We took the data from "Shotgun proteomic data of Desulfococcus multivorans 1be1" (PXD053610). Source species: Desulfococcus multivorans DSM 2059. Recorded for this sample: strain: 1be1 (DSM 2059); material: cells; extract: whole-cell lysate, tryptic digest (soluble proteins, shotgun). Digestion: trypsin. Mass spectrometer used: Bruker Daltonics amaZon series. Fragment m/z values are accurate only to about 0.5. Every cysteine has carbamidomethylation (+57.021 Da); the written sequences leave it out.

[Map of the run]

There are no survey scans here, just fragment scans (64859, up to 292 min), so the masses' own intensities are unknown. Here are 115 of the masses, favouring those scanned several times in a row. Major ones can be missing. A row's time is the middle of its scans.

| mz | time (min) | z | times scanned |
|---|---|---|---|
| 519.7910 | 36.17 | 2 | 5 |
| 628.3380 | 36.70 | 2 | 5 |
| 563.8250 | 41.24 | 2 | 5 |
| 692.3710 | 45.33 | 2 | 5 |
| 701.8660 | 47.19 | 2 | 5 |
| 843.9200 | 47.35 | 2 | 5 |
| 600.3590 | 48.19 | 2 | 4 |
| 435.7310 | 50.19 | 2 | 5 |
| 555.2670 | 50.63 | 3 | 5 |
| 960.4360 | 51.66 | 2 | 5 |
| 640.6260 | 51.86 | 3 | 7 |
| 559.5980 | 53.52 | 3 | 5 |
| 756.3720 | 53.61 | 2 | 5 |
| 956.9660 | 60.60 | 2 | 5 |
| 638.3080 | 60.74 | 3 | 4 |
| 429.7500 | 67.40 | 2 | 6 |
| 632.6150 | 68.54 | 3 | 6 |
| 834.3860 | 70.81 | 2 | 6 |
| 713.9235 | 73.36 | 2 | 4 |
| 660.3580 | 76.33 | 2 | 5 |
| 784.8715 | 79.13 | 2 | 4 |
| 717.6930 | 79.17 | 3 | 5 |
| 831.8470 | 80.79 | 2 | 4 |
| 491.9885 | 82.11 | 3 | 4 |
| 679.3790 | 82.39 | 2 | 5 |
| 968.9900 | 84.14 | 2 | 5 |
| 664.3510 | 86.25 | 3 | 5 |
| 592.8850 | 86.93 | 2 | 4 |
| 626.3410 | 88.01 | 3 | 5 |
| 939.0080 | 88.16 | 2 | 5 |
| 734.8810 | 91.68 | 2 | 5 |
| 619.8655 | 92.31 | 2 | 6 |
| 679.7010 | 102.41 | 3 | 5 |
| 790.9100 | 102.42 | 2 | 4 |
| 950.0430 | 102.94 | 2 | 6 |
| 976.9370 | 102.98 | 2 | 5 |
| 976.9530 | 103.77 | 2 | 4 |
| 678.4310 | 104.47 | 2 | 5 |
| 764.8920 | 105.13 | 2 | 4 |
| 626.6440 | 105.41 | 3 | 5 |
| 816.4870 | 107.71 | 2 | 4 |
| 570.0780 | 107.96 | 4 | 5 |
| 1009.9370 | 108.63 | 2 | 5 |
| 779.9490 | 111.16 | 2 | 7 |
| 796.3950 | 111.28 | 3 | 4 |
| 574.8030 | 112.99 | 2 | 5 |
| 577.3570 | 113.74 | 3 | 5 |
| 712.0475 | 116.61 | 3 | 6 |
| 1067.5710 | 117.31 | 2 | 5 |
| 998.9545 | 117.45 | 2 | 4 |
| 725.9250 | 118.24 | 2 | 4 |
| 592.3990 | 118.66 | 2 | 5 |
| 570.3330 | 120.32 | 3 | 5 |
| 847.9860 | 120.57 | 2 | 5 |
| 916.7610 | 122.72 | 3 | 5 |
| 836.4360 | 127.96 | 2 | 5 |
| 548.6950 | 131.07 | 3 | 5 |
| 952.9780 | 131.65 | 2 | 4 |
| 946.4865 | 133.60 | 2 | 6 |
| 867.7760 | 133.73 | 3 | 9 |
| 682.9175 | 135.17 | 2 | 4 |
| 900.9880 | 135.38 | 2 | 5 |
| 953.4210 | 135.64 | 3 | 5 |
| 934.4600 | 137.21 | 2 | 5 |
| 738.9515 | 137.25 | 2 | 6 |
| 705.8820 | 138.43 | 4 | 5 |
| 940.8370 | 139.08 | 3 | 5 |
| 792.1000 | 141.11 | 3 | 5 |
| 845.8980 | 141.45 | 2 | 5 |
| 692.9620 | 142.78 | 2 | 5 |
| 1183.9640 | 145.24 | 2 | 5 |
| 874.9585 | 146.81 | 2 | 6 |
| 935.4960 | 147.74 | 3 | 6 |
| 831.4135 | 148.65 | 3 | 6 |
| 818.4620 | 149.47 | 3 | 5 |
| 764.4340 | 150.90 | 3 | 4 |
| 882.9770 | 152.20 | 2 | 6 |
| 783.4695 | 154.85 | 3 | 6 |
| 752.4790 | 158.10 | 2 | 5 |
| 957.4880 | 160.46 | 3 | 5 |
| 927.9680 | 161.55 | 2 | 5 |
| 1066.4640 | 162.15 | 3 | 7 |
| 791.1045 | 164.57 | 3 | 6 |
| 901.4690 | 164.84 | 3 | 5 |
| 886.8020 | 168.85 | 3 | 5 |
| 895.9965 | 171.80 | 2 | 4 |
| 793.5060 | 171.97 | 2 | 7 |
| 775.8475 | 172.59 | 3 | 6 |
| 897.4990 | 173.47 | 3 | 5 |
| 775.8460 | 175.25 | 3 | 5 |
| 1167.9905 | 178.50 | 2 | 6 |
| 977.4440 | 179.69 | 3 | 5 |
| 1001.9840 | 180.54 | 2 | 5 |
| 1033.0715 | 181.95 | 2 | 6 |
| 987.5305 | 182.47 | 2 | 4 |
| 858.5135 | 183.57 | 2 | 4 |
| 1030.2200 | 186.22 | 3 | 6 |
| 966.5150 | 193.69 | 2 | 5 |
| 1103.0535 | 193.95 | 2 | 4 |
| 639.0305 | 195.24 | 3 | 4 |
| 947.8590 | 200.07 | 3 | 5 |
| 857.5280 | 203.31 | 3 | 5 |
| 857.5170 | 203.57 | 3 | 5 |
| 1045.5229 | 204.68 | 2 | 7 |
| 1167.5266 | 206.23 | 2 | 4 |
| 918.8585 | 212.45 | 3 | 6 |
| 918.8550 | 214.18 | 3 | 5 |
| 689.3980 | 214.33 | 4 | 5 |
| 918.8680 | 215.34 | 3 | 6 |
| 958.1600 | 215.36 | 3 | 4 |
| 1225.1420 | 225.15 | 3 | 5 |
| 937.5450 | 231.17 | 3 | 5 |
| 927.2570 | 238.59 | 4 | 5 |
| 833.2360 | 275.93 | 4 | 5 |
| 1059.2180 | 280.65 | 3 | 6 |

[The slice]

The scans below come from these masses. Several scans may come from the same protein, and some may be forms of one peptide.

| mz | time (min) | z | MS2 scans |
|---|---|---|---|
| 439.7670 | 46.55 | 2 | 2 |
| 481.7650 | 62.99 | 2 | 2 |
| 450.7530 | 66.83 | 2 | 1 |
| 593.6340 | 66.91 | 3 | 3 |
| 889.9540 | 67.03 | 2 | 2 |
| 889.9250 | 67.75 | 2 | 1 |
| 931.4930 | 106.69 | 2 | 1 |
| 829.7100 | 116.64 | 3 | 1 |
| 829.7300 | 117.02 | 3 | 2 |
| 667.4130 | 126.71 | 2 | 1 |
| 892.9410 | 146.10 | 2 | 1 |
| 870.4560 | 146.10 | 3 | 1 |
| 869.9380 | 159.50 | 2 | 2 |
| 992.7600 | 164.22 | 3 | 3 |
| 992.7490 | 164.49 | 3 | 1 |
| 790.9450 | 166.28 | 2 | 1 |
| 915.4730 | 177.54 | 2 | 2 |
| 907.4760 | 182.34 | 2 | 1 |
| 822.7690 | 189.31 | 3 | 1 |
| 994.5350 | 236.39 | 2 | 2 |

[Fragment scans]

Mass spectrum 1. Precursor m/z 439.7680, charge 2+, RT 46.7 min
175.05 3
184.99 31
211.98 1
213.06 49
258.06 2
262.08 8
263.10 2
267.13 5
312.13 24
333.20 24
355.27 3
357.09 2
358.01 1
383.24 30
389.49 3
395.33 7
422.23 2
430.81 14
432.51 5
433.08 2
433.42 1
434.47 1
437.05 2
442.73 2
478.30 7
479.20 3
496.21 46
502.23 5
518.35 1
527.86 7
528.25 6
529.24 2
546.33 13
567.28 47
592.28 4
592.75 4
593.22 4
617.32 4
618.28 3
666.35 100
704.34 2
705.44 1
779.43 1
Best candidate: VLVAYASR (secure)
Protein: Flavodoxin/nitric oxide synthase (dsmv_0196, S7TPF8)
Assigned peaks: 175.05 (y1) | 184.99 (a2) | 213.06 (b2) | 262.08 (y2) | 312.13 (b3) | 333.20 (y3) | 355.27 (a4) | 383.24 (b4) | 430.81 (p-H2O 2+) | 478.30 (y4-H2O) | 496.21 (y4) | 528.25 (b5-H2O) | 529.24 (b5-H2O M+1) | 546.33 (b5) | 567.28 (y5) | 617.32 (b6) | 666.35 (y6) | 704.34 (b7) | 705.44 (b7 M+1)

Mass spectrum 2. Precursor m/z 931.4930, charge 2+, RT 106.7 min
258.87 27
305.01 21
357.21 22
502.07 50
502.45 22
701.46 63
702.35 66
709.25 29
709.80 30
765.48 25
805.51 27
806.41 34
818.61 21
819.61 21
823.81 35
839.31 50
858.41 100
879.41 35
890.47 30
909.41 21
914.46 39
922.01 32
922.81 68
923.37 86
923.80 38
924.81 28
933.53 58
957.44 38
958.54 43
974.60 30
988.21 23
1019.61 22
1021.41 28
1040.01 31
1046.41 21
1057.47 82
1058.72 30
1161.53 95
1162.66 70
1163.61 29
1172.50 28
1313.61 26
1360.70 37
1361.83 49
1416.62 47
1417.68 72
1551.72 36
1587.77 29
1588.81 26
Best candidate: ANFIPFDQIDKAPEEK (secure)
Protein: Translation elongation factor Tu (dsmv_3628, S7T7B1)
Assigned peaks: 305.01 (a3) | 502.07 (y4) | 701.46 (y6) | 709.25 (y12 2+) | 765.48 (y13 2+) | 805.51 (b7) | 839.31 (y14 2+) | 858.41 (b15 2+) | 922.81 (p-H2O 2+) | 923.37 (p-NH3 2+) | 933.53 (b8) | 1046.41 (b9) | 1057.47 (y9) | 1161.53 (b10) | 1162.66 (b10 M+1) | 1172.50 (y10) | 1360.70 (b12) | 1416.62 (y12)

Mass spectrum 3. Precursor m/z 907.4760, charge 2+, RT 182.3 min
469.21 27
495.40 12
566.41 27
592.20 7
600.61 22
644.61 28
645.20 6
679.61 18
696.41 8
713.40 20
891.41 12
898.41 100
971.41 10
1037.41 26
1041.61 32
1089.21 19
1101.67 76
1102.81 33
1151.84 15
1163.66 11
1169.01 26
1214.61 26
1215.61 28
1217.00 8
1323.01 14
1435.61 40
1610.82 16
Best candidate: NPEQMLPILDAVMSAGK (probable)
Protein: adenine deaminase (dsmv_2383, S7TTR8)
Assigned peaks: 469.21 (b4) | 592.20 (y6) | 645.20 (y7-H2O) | 696.41 (b6-NH3) | 713.40 (b6) | 891.41 (y9) | 898.41 (p-H2O 2+) | 1101.67 (y11) | 1102.81 (y11 M+1) | 1151.84 (b10) | 1214.61 (y12) | 1435.61 (b13-NH3) | 1610.82 (b15)

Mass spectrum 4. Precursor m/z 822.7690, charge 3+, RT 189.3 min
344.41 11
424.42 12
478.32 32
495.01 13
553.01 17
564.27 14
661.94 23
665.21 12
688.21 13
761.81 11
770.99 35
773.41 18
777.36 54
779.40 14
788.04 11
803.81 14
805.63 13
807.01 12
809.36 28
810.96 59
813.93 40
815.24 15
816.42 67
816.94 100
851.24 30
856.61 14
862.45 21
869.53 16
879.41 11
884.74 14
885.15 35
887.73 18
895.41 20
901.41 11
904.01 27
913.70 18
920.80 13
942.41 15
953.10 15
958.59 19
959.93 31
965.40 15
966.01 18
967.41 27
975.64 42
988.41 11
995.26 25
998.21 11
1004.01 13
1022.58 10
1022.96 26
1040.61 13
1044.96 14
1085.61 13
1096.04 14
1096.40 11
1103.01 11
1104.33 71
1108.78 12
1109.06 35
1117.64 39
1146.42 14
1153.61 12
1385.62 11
Best candidate: MQYGATNFPVKPVLEEIAVFGR (secure)
Protein: Xylose isomerase domain-containing protein TIM barrel (dsmv_1244, S7VFG8)
Assigned peaks: 478.32 (y4) | 777.36 (y14 2+) | 816.94 (p-H2O 3+) | 851.24 (y15 2+) | 958.59 (y17 2+) | 959.93 (b17 2+) | 995.26 (b18 2+) | 1022.58 (y19 2+) | 1104.33 (y20 2+) | 1109.06 (b20-H2O 2+ or b10) | 1117.64 (b20 2+) | 1146.42 (b21 2+)

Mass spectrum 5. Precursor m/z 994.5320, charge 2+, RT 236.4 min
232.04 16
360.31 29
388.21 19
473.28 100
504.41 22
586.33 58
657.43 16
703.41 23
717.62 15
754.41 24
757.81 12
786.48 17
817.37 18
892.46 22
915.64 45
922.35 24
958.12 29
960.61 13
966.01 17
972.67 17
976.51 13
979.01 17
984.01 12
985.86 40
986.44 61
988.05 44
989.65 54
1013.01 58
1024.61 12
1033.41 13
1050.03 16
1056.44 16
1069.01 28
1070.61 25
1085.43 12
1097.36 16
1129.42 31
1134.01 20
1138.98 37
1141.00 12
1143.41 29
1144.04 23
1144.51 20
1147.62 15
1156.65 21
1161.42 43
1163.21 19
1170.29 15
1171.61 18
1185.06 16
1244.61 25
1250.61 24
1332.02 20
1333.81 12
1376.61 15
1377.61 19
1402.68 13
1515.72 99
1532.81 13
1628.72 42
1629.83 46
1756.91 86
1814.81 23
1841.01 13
Best candidate: IFEDVVEQIEEAILQGR (secure)
Protein: GntR domain protein (dsmv_1754, S7TY71)
Assigned peaks: 232.04 (y2) | 360.31 (y3) | 473.28 (y4) | 586.33 (y5) | 657.43 (y6) | 703.41 (b6) | 786.48 (y7) | 915.64 (y8) | 960.61 (b8) | 985.86 (p-H2O 2+) | 986.44 (p-NH3 2+) | 1056.44 (b9-NH3) | 1156.65 (y10) | 1402.68 (b12) | 1515.72 (b13) | 1628.72 (b14) | 1629.83 (b14 M+1) | 1756.91 (b15)

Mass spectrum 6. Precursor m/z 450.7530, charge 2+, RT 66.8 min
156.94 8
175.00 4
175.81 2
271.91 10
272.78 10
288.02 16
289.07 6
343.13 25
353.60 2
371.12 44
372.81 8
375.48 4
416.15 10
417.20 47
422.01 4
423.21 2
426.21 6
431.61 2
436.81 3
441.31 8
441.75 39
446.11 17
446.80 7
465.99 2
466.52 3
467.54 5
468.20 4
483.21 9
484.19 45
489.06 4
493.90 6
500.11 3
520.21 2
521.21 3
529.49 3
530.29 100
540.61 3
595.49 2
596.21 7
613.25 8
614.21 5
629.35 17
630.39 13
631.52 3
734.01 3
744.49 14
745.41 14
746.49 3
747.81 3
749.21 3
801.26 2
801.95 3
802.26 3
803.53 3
Best candidate: VGDVIELR (secure)
Protein: Small ribosomal subunit protein uS4 (rpsD, S7T9C8)
Assigned peaks: 156.94 (b2) | 175.00 (y1) | 288.02 (y2) | 343.13 (a4) | 371.12 (b4) | 372.81 (y6 2+) | 417.20 (y3) | 441.75 (p-H2O 2+) | 484.19 (b5) | 530.29 (y4) | 613.25 (b6) | 629.35 (y5) | 744.49 (y6)

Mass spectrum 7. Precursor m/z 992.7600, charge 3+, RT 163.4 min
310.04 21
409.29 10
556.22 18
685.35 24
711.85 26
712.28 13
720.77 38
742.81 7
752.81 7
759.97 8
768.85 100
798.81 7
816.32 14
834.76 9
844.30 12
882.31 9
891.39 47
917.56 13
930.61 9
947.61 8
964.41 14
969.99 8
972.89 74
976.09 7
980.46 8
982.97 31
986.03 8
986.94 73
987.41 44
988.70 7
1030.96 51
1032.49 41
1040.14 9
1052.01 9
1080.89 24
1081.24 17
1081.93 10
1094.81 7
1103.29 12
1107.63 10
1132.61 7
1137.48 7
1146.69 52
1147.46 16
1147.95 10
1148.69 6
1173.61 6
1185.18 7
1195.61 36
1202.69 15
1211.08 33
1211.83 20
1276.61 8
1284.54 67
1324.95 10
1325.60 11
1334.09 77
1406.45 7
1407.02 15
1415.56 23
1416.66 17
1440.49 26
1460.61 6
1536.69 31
Best candidate: MGGAFGSYTHSGESAPMIYDTMEFVYK (secure)
Protein: Flavodoxin/nitric oxide synthase (dsmv_0196, S7TPF8)
Assigned peaks: 310.04 (y2) | 409.29 (y3) | 556.22 (y4) | 685.35 (y5) | 711.85 (b15-H2O 2+) | 720.77 (b15 2+) | 816.32 (y6) | 834.76 (b17 2+) | 844.30 (a9) | 882.31 (b18-H2O 2+) | 891.39 (b18 2+) | 917.56 (y7) | 972.89 (b19 2+) | 986.94 (p-H2O 3+) | 1032.49 (y8) | 1080.89 (b21 2+) | 1103.29 (y19 2+) | 1137.48 (b22-H2O 2+) | 1146.69 (b22 2+) | 1185.18 (y20 2+) | 1195.61 (y9) | 1211.08 (b23 2+) | 1284.54 (b24 2+) | 1324.95 (b25-H2O 2+) | 1334.09 (b25 2+) | 1406.45 (b26-H2O 2+) | 1415.56 (b26 2+) | 1440.49 (b15) | 1536.69 (y12)

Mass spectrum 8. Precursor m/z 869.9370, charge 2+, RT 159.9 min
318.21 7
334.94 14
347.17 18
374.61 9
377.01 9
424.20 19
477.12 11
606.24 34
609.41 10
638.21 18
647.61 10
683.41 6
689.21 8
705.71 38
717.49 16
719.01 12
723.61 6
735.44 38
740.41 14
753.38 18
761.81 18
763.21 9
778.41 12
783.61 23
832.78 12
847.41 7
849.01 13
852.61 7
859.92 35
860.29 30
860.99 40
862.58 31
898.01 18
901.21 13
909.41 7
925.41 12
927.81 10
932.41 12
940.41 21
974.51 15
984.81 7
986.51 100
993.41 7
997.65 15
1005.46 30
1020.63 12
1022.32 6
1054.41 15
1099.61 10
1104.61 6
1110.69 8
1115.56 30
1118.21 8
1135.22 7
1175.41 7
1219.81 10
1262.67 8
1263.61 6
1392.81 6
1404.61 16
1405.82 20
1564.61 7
Best candidate: ESIFFEPGDLGLVCR (secure)
Protein: Uncharacterized protein (dsmv_0852, S7ULU1)
Assigned peaks: 318.21 (y2-NH3) | 334.94 (y2) | 477.12 (b4) | 606.24 (b5-H2O) | 705.71 (y12 2+) | 717.49 (y6) | 735.44 (b6-H2O) | 753.38 (b6) | 761.81 (y13 2+) | 860.99 (p-H2O 2+) | 986.51 (y9) | 1022.32 (b9) | 1115.56 (y10) | 1262.67 (y11) | 1263.61 (y11 M+1) | 1392.81 (y12-NH3) | 1404.61 (b13) | 1564.61 (b14)

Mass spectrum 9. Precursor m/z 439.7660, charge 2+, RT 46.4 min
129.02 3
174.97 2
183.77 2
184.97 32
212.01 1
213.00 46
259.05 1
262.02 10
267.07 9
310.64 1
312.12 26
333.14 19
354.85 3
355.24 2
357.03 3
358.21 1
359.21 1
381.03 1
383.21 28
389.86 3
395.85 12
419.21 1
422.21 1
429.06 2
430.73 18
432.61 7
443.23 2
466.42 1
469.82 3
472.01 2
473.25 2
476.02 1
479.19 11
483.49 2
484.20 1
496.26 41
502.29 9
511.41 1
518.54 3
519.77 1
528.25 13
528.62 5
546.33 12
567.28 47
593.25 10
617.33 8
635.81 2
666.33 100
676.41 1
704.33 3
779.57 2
Same precursor as scan 1 and at about the same time. Shared peaks include scan 1's b6, b7, y1, y2, y3, y4, y5 and y6.
Best candidate: VLVAYASR (secure)
Protein: Flavodoxin/nitric oxide synthase (dsmv_0196, S7TPF8)
Assigned peaks: 174.97 (y1) | 184.97 (a2) | 213.00 (b2) | 262.02 (y2) | 312.12 (b3) | 333.14 (y3) | 355.24 (a4) | 383.21 (b4) | 430.73 (p-H2O 2+) | 479.19 (y4-NH3) | 496.26 (y4) | 528.25 (b5-H2O) | 546.33 (b5) | 567.28 (y5) | 617.33 (b6) | 666.33 (y6) | 704.33 (b7)

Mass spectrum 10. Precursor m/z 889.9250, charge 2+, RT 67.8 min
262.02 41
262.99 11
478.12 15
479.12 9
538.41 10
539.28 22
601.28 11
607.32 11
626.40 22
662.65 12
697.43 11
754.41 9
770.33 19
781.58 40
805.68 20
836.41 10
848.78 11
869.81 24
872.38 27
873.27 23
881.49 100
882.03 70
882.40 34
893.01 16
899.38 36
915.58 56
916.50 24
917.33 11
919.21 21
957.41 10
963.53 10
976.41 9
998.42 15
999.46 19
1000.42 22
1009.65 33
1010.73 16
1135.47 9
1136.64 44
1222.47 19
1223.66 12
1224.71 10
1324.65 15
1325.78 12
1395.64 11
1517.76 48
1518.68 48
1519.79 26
Best candidate: GITIATSHVEYETDSR (secure)
Protein: Translation elongation factor Tu (dsmv_3628, S7T7B1)
Assigned peaks: 262.02 (y2) | 478.12 (y4) | 539.28 (b6-H2O) | 607.32 (y5) | 626.40 (b7-H2O) | 662.65 (y11 2+) | 754.41 (y13 2+) | 770.33 (y6) | 781.58 (b8) | 899.38 (y7) | 998.42 (y8) | 1009.65 (b10) | 1010.73 (b10 M+1) | 1135.47 (y9) | 1222.47 (y10) | 1223.66 (y10 M+1) | 1517.76 (b14) | 1518.68 (b14 M+1)

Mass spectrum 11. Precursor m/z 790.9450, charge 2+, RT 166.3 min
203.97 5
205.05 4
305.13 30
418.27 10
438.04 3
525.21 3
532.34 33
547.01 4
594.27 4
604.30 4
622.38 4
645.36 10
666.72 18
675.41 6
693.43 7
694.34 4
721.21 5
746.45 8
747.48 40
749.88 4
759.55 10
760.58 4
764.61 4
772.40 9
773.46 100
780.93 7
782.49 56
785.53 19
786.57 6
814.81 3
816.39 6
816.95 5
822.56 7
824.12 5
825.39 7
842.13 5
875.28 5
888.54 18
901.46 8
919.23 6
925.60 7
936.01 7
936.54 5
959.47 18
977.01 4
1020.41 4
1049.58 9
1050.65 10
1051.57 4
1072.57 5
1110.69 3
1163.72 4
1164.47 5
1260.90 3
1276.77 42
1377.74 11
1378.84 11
Best candidate: TFLFLAENLNLTGK (secure)
Protein: Flavodoxin/nitric oxide synthase (dsmv_0196, S7TPF8)
Assigned peaks: 203.97 (y2) | 305.13 (y3) | 418.27 (y4) | 532.34 (y5) | 594.27 (a5) | 604.30 (b5-H2O) | 622.38 (b5) | 645.36 (y6) | 666.72 (y12 2+) | 675.41 (b6-H2O) | 693.43 (b6) | 694.34 (b6 M+1) | 759.55 (y7) | 760.58 (y7 M+1) | 822.56 (b7) | 888.54 (y8) | 936.54 (b8) | 959.47 (y9) | 1049.58 (b9) | 1072.57 (y10) | 1163.72 (b10) | 1276.77 (b11) | 1377.74 (b12) | 1378.84 (b12 M+1)

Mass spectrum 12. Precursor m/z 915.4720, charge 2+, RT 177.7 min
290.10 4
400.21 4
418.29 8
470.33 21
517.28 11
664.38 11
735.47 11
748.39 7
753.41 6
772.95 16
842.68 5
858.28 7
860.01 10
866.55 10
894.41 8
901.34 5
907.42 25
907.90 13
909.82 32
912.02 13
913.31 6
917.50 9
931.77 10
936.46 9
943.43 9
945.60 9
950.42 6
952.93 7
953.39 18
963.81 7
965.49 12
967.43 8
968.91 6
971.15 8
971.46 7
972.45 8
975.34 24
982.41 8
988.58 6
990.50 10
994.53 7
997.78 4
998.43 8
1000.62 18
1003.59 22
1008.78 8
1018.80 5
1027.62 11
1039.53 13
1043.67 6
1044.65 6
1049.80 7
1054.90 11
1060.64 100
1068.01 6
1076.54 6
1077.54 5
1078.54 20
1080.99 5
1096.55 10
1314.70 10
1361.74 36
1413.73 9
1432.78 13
Best candidate: NGIIAPDALTEAFVQDR (secure)
Protein: 3-isopropylmalate dehydratase large subunit (leuC, S7TCB3)
Assigned peaks: 290.10 (y2) | 400.21 (y3-H2O) | 418.29 (y3) | 517.28 (y4) | 664.38 (y5 or b7-NH3) | 735.47 (y6) | 965.49 (y8) | 1078.54 (y9 or b11-NH3) | 1361.74 (y12) | 1432.78 (y13)

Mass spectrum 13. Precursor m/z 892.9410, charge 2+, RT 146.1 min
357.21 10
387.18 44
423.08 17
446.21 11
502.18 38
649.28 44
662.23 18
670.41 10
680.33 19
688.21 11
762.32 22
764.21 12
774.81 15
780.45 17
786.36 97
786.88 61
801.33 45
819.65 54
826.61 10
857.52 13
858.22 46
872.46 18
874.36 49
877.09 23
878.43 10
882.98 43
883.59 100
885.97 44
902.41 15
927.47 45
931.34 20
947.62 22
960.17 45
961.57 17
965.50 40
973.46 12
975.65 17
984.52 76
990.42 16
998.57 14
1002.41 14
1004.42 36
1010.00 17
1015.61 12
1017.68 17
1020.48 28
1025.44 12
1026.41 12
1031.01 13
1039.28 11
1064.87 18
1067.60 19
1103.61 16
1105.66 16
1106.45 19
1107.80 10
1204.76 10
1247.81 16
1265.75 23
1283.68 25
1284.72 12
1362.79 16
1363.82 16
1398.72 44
Best candidate: SGYDGTVTLEIFDPDR (secure)
Protein: Xylose isomerase domain-containing protein TIM barrel (dsmv_1244, S7VFG8)
Assigned peaks: 387.18 (y3) | 423.08 (b4) | 502.18 (y4) | 649.28 (y5) | 662.23 (b7-H2O) | 680.33 (b7) | 762.32 (y6) | 874.36 (y7-NH3) | 883.59 (p-H2O 2+) | 1004.42 (y8) | 1105.66 (y9) | 1283.68 (b12) | 1284.72 (b12 M+1) | 1362.79 (y12) | 1363.82 (y12 M+1) | 1398.72 (b13)

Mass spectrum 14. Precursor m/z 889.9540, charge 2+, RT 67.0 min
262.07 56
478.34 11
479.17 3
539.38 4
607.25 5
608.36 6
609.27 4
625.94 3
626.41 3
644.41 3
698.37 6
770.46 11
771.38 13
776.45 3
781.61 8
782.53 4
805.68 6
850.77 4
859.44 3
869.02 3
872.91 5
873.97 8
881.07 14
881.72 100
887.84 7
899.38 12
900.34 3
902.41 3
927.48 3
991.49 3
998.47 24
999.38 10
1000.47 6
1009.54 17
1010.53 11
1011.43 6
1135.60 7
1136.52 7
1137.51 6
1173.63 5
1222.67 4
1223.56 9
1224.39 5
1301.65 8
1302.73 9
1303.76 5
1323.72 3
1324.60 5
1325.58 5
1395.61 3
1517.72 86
The same precursor as scan 10. Shared peaks include scan 10's y2, y4, y5, y6, y7, y8, y9 and y10.
Best candidate: GITIATSHVEYETDSR (secure)
Protein: Translation elongation factor Tu (dsmv_3628, S7T7B1)
Assigned peaks: 262.07 (y2) | 478.34 (y4) | 479.17 (y4 M+1) | 539.38 (b6-H2O) | 607.25 (y5) | 626.41 (b7-H2O) | 644.41 (b7) | 770.46 (y6) | 781.61 (b8) | 782.53 (b8 M+1) | 881.07 (p-H2O 2+) | 899.38 (y7) | 900.34 (y7 M+1) | 991.49 (b10-H2O) | 998.47 (y8) | 999.38 (y8 M+1) | 1009.54 (b10) | 1010.53 (b10 M+1) | 1135.60 (y9) | 1222.67 (y10) | 1301.65 (b12) | 1323.72 (y11) | 1517.72 (b14)

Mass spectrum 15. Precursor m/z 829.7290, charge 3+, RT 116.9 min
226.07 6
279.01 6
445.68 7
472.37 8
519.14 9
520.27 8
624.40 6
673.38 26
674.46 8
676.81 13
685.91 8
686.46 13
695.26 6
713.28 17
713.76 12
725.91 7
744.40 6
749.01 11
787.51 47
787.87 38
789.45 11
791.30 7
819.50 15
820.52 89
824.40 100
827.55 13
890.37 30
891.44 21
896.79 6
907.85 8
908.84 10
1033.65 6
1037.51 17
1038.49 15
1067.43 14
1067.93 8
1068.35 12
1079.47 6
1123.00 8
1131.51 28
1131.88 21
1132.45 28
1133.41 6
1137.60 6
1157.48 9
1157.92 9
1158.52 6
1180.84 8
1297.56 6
Best candidate: KPEELNQYDAYVFGCPTYHR (probable)
Protein: Flavodoxin/nitric oxide synthase (dsmv_0196, S7TPF8)
Assigned peaks: 226.07 (b2) | 445.68 (y7 2+) | 519.14 (y8 2+) | 673.38 (y5) | 674.46 (y5 M+1) | 685.91 (y11 2+) | 725.91 (b12 2+) | 787.51 (y19 3+) | 890.37 (y7) | 891.44 (y7 M+1) | 907.85 (b15 2+) | 1037.51 (y8) | 1067.43 (y17 2+) | 1079.47 (b18-H2O 2+) | 1131.51 (y18 2+) | 1157.48 (b19 2+)

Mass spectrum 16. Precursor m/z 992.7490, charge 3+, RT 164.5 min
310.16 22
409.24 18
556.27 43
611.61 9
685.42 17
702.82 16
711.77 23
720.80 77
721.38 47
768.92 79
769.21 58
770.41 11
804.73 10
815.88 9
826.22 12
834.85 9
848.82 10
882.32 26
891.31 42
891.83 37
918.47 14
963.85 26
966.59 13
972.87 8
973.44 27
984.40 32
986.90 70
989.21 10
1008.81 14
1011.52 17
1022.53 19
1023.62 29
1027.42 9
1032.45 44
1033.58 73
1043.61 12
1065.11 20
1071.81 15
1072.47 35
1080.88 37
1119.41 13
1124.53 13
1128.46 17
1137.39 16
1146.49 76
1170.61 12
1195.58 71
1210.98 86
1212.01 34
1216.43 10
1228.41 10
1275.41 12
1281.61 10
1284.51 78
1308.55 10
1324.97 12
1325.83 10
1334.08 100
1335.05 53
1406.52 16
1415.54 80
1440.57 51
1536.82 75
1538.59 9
The same precursor as scan 7. The peaks in common include that scan's b25 2+, b26 2+, y2, y3, y4, y8, y9 and y12.
Best candidate: MGGAFGSYTHSGESAPMIYDTMEFVYK (secure)
Protein: Flavodoxin/nitric oxide synthase (dsmv_0196, S7TPF8)
Assigned peaks: 310.16 (y2) | 409.24 (y3) | 556.27 (y4) | 685.42 (y5 or b14 2+) | 711.77 (b15-H2O 2+) | 720.80 (b15 2+) | 769.21 (b16 2+) | 804.73 (y13 2+) | 834.85 (b17 2+) | 882.32 (b18-H2O 2+) | 891.31 (b18 2+) | 963.85 (b19-H2O 2+) | 972.87 (b19 2+) | 984.40 (y17 2+) | 986.90 (p-H2O 3+) | 1032.45 (y8) | 1080.88 (b21 2+) | 1146.49 (b22 2+) | 1195.58 (y9) | 1210.98 (b23 2+) | 1228.41 (y21 2+) | 1284.51 (b24 2+) | 1308.55 (y10) | 1334.08 (b25 2+) | 1415.54 (b26 2+) | 1440.57 (b15) | 1536.82 (y12)

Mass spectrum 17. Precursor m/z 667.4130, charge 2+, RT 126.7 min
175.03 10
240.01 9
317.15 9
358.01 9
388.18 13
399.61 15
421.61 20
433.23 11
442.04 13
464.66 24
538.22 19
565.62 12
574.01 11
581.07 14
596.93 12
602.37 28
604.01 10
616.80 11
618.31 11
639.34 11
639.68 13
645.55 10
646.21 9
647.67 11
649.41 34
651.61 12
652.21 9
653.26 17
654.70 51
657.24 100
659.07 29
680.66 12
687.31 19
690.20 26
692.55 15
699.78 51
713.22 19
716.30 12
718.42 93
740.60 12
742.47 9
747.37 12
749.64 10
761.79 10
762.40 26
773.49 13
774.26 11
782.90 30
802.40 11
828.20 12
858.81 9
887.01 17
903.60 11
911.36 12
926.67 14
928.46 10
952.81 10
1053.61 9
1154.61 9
Best candidate: unassigned

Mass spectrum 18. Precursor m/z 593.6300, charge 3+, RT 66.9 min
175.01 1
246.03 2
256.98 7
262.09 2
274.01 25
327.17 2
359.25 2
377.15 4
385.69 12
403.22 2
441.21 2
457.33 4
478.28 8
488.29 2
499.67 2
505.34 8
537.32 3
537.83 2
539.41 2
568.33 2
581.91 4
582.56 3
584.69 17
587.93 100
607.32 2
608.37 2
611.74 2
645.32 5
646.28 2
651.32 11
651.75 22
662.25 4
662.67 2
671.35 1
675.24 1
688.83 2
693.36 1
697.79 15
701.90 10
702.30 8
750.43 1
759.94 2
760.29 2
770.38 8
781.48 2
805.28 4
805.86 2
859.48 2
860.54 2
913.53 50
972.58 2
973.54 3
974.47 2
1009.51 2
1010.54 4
Same neutral mass as scan 14, at another charge and at about the same time. Recurring here: scan 14's b8, b10, y4, y5 and y6.
Best candidate: GITIATSHVEYETDSR (secure)
Protein: Translation elongation factor Tu (dsmv_3628, S7T7B1)
Assigned peaks: 359.25 (y3-H2O) | 377.15 (y3) | 385.69 (y6 2+) | 478.28 (y4) | 505.34 (b10 2+) | 587.93 (p-H2O 3+) | 607.32 (y5) | 611.74 (y10 2+) | 651.75 (b12 2+) | 662.25 (y11 2+) | 688.83 (y12-H2O 2+) | 697.79 (y12 2+) | 701.90 (b13 2+) | 770.38 (y6) | 781.48 (b8) | 1009.51 (b10)

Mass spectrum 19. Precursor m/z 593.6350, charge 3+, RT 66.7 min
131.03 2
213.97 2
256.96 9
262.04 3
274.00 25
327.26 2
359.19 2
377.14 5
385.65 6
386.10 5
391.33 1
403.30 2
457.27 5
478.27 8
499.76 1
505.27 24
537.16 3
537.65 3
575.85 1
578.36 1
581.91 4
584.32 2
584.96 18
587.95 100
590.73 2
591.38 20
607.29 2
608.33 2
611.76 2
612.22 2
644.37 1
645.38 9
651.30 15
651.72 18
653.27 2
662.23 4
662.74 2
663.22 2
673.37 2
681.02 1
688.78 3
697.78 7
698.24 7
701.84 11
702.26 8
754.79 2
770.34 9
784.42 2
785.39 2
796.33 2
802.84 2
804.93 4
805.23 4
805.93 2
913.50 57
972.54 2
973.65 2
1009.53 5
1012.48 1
Same neutral mass as scan 14, in a different charge state and at about the same time. The peaks in common include that scan's b7, b10, y2, y4, y5 and y6.
Best candidate: GITIATSHVEYETDSR (secure)
Protein: Translation elongation factor Tu (dsmv_3628, S7T7B1)
Assigned peaks: 262.04 (y2) | 377.14 (y3) | 385.65 (y6 2+) | 478.27 (y4) | 505.27 (b10 2+) | 587.95 (p-H2O 3+) | 607.29 (y5) | 611.76 (y10 2+) | 644.37 (b7) | 651.72 (b12 2+) | 653.27 (y11-H2O 2+) | 662.23 (y11 2+) | 688.78 (y12-H2O 2+) | 697.78 (y12 2+) | 701.84 (b13 2+) | 770.34 (y6) | 804.93 (y14 2+) | 1009.53 (b10)

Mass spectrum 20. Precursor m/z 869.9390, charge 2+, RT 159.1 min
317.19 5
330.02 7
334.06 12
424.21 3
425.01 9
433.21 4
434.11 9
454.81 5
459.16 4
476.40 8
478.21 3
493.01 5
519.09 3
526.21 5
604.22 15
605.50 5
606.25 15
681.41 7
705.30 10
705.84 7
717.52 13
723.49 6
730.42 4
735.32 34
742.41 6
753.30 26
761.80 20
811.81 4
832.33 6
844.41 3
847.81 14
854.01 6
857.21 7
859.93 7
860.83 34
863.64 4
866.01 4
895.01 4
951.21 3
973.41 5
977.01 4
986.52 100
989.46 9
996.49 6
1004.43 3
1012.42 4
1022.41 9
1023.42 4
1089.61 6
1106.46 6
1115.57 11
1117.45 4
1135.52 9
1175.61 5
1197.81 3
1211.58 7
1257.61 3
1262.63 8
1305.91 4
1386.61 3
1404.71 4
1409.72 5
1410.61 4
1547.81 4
The same precursor as scan 8. Recurring here: scan 8's b9, b13, y6, y9, y10, y11, y12 2+ and y13 2+.
Best candidate: ESIFFEPGDLGLVCR (secure)
Protein: Uncharacterized protein (dsmv_0852, S7ULU1)
Assigned peaks: 317.19 (y2-H2O) | 330.02 (b3) | 434.11 (y3) | 459.16 (b4-H2O) | 604.22 (y5) | 606.25 (b5-H2O) | 705.30 (y12 2+) | 717.52 (y6) | 735.32 (b6-H2O) | 753.30 (b6) | 761.80 (y13 2+) | 860.83 (p-H2O 2+) | 986.52 (y9) | 1004.43 (b9-H2O) | 1022.41 (b9) | 1023.42 (b9 M+1) | 1115.57 (y10) | 1117.45 (b10-H2O) | 1135.52 (b10) | 1262.63 (y11) | 1386.61 (b13-H2O) | 1404.71 (b13) | 1409.72 (y12) | 1410.61 (y12 M+1)

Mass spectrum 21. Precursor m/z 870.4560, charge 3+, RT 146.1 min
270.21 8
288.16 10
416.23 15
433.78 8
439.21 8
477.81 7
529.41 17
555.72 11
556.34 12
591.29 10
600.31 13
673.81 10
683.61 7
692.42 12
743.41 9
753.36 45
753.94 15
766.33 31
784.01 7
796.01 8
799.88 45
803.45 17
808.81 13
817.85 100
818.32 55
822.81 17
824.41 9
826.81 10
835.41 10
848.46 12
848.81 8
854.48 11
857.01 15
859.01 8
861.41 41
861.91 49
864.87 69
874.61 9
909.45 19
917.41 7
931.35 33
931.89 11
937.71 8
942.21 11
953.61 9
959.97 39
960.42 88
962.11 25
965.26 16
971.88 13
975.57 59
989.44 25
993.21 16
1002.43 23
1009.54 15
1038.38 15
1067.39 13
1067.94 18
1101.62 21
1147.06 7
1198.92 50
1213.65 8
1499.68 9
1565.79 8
Best candidate: VITYDVGNIEPQVAFPHLPENTR (secure)
Protein: 3-isopropylmalate dehydratase large subunit (leuC, S7TCB3)
Assigned peaks: 433.78 (y7 2+) | 555.72 (y9 2+) | 591.29 (y10 2+) | 753.36 (y13 2+) | 766.33 (y20 3+) | 799.88 (y21 3+) | 817.85 (y14 2+) | 824.41 (b15 2+) | 848.46 (y7-H2O) | 864.87 (p-H2O 3+) | 874.61 (y15 2+) | 931.35 (y16 2+) | 960.42 (y17 2+) | 975.57 (b9) | 1009.54 (y18 2+) | 1067.39 (y19 2+) | 1101.62 (b20-H2O 2+) | 1198.92 (y21 2+) | 1499.68 (b14)

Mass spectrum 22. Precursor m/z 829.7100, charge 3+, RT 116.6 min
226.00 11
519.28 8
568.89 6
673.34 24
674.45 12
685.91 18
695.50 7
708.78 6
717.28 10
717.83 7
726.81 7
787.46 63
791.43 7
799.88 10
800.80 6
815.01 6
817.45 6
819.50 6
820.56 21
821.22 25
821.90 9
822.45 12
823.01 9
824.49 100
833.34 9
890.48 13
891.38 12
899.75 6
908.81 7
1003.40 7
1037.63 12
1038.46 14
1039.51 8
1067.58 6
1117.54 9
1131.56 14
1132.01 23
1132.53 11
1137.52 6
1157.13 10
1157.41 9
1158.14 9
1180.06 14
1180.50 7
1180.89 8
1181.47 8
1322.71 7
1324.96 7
The same precursor as scan 15 and at about the same time. The peaks in common include that scan's b19 2+, y5, y7, y8, y8 2+, y11 2+, y18 2+ and y19 3+.
Best candidate: KPEELNQYDAYVFGCPTYHR (secure)
Protein: Flavodoxin/nitric oxide synthase (dsmv_0196, S7TPF8)
Assigned peaks: 226.00 (b2) | 519.28 (y8 2+) | 568.89 (y9 2+) | 673.34 (y5) | 674.45 (y5 M+1) | 685.91 (y11 2+) | 717.28 (b12-H2O 2+ or b12-NH3 2+) | 787.46 (y19 3+) | 799.88 (b13 2+) | 833.34 (y6) | 890.48 (y7) | 1037.63 (y8) | 1117.54 (b9) | 1131.56 (y18 2+) | 1157.13 (b19 2+) | 1180.06 (y19 2+)

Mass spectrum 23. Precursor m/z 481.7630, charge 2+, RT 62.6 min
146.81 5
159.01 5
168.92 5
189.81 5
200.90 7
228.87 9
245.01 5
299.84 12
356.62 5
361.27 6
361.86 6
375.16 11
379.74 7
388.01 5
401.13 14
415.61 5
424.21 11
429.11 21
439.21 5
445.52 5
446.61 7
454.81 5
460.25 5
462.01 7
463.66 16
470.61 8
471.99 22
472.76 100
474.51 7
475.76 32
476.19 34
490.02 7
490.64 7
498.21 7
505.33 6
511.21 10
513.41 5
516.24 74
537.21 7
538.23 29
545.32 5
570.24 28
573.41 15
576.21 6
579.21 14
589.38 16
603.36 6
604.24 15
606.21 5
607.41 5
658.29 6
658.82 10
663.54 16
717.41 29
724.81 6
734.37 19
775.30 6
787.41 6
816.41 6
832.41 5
Best candidate: DIASAMQVK (probable)
Protein: 3-isopropylmalate dehydratase large subunit (leuC, S7TCB3)
Assigned peaks: 424.21 (y8 2+) | 472.76 (p-H2O 2+) | 505.33 (y4) | 576.21 (y5) | 589.38 (b6) | 663.54 (y6) | 717.41 (b7) | 734.37 (y7) | 816.41 (b8)

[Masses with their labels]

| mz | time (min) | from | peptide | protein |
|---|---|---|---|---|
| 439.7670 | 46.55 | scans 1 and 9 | VLVAYASR | Flavodoxin/nitric oxide synthase (S7TPF8) |
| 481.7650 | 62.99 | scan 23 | DIASAMQVK | leuC |
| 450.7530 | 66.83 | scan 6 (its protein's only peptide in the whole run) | VGDVIELR | rpsD (rests on one peptide) |
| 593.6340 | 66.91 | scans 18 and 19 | GITIATSHVEYETDSR | Translation elongation factor Tu (S7T7B1) |
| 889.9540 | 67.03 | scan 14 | GITIATSHVEYETDSR | Translation elongation factor Tu (S7T7B1) |
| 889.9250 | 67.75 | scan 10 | GITIATSHVEYETDSR | Translation elongation factor Tu (S7T7B1) |
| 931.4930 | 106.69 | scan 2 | ANFIPFDQIDKAPEEK | Translation elongation factor Tu (S7T7B1) |
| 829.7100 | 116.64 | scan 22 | KPEELNQYDAYVFGCPTYHR | Flavodoxin/nitric oxide synthase (S7TPF8) |
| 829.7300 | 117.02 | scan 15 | KPEELNQYDAYVFGCPTYHR | Flavodoxin/nitric oxide synthase (S7TPF8) |
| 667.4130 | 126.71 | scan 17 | no label | - |
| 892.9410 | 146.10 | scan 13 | SGYDGTVTLEIFDPDR | Xylose isomerase domain-containing protein TIM barrel (S7VFG8) |
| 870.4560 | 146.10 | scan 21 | VITYDVGNIEPQVAFPHLPENTR | leuC |
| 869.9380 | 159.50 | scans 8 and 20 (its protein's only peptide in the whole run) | ESIFFEPGDLGLVCR | Uncharacterized protein (S7ULU1) (rests on one peptide) |
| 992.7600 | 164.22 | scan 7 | MGGAFGSYTHSGESAPMIYDTMEFVYK | Flavodoxin/nitric oxide synthase (S7TPF8) |
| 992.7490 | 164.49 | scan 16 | MGGAFGSYTHSGESAPMIYDTMEFVYK | Flavodoxin/nitric oxide synthase (S7TPF8) |
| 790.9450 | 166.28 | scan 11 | TFLFLAENLNLTGK | Flavodoxin/nitric oxide synthase (S7TPF8) |
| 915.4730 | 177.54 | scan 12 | NGIIAPDALTEAFVQDR | leuC |
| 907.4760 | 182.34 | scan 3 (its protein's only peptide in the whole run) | NPEQMLPILDAVMSAGK | adenine deaminase (S7TTR8) (rests on one peptide) |
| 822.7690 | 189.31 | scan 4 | MQYGATNFPVKPVLEEIAVFGR | Xylose isomerase domain-containing protein TIM barrel (S7VFG8) |
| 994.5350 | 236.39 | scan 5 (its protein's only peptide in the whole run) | IFEDVVEQIEEAILQGR | GntR domain protein (S7TY71) (rests on one peptide) |

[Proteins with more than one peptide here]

- Scans 1, 7, 9, 11, 15, 16 and 22: 4 peptides of Flavodoxin/nitric oxide synthase (dsmv_0196, S7TPF8). These scans cover residues 4-11, 43-62 and 70-110 of its 148 residues.
- Scans 2, 10, 14, 18 and 19: 2 peptides of Translation elongation factor Tu (dsmv_3628, S7T7B1). These scans cover residues 42-57 and 60-75 of its 118 residues.
- Scans 4 and 13: 2 peptides of Xylose isomerase domain-containing protein TIM barrel (dsmv_1244, S7VFG8). These scans cover residues 1-22 and 233-248 of its 263 residues.
- Scans 12, 21 and 23: 3 peptides of 3-isopropylmalate dehydratase large subunit (leuC, S7TCB3). These scans cover residues 72-80, 225-241 and 260-282 of its 420 residues.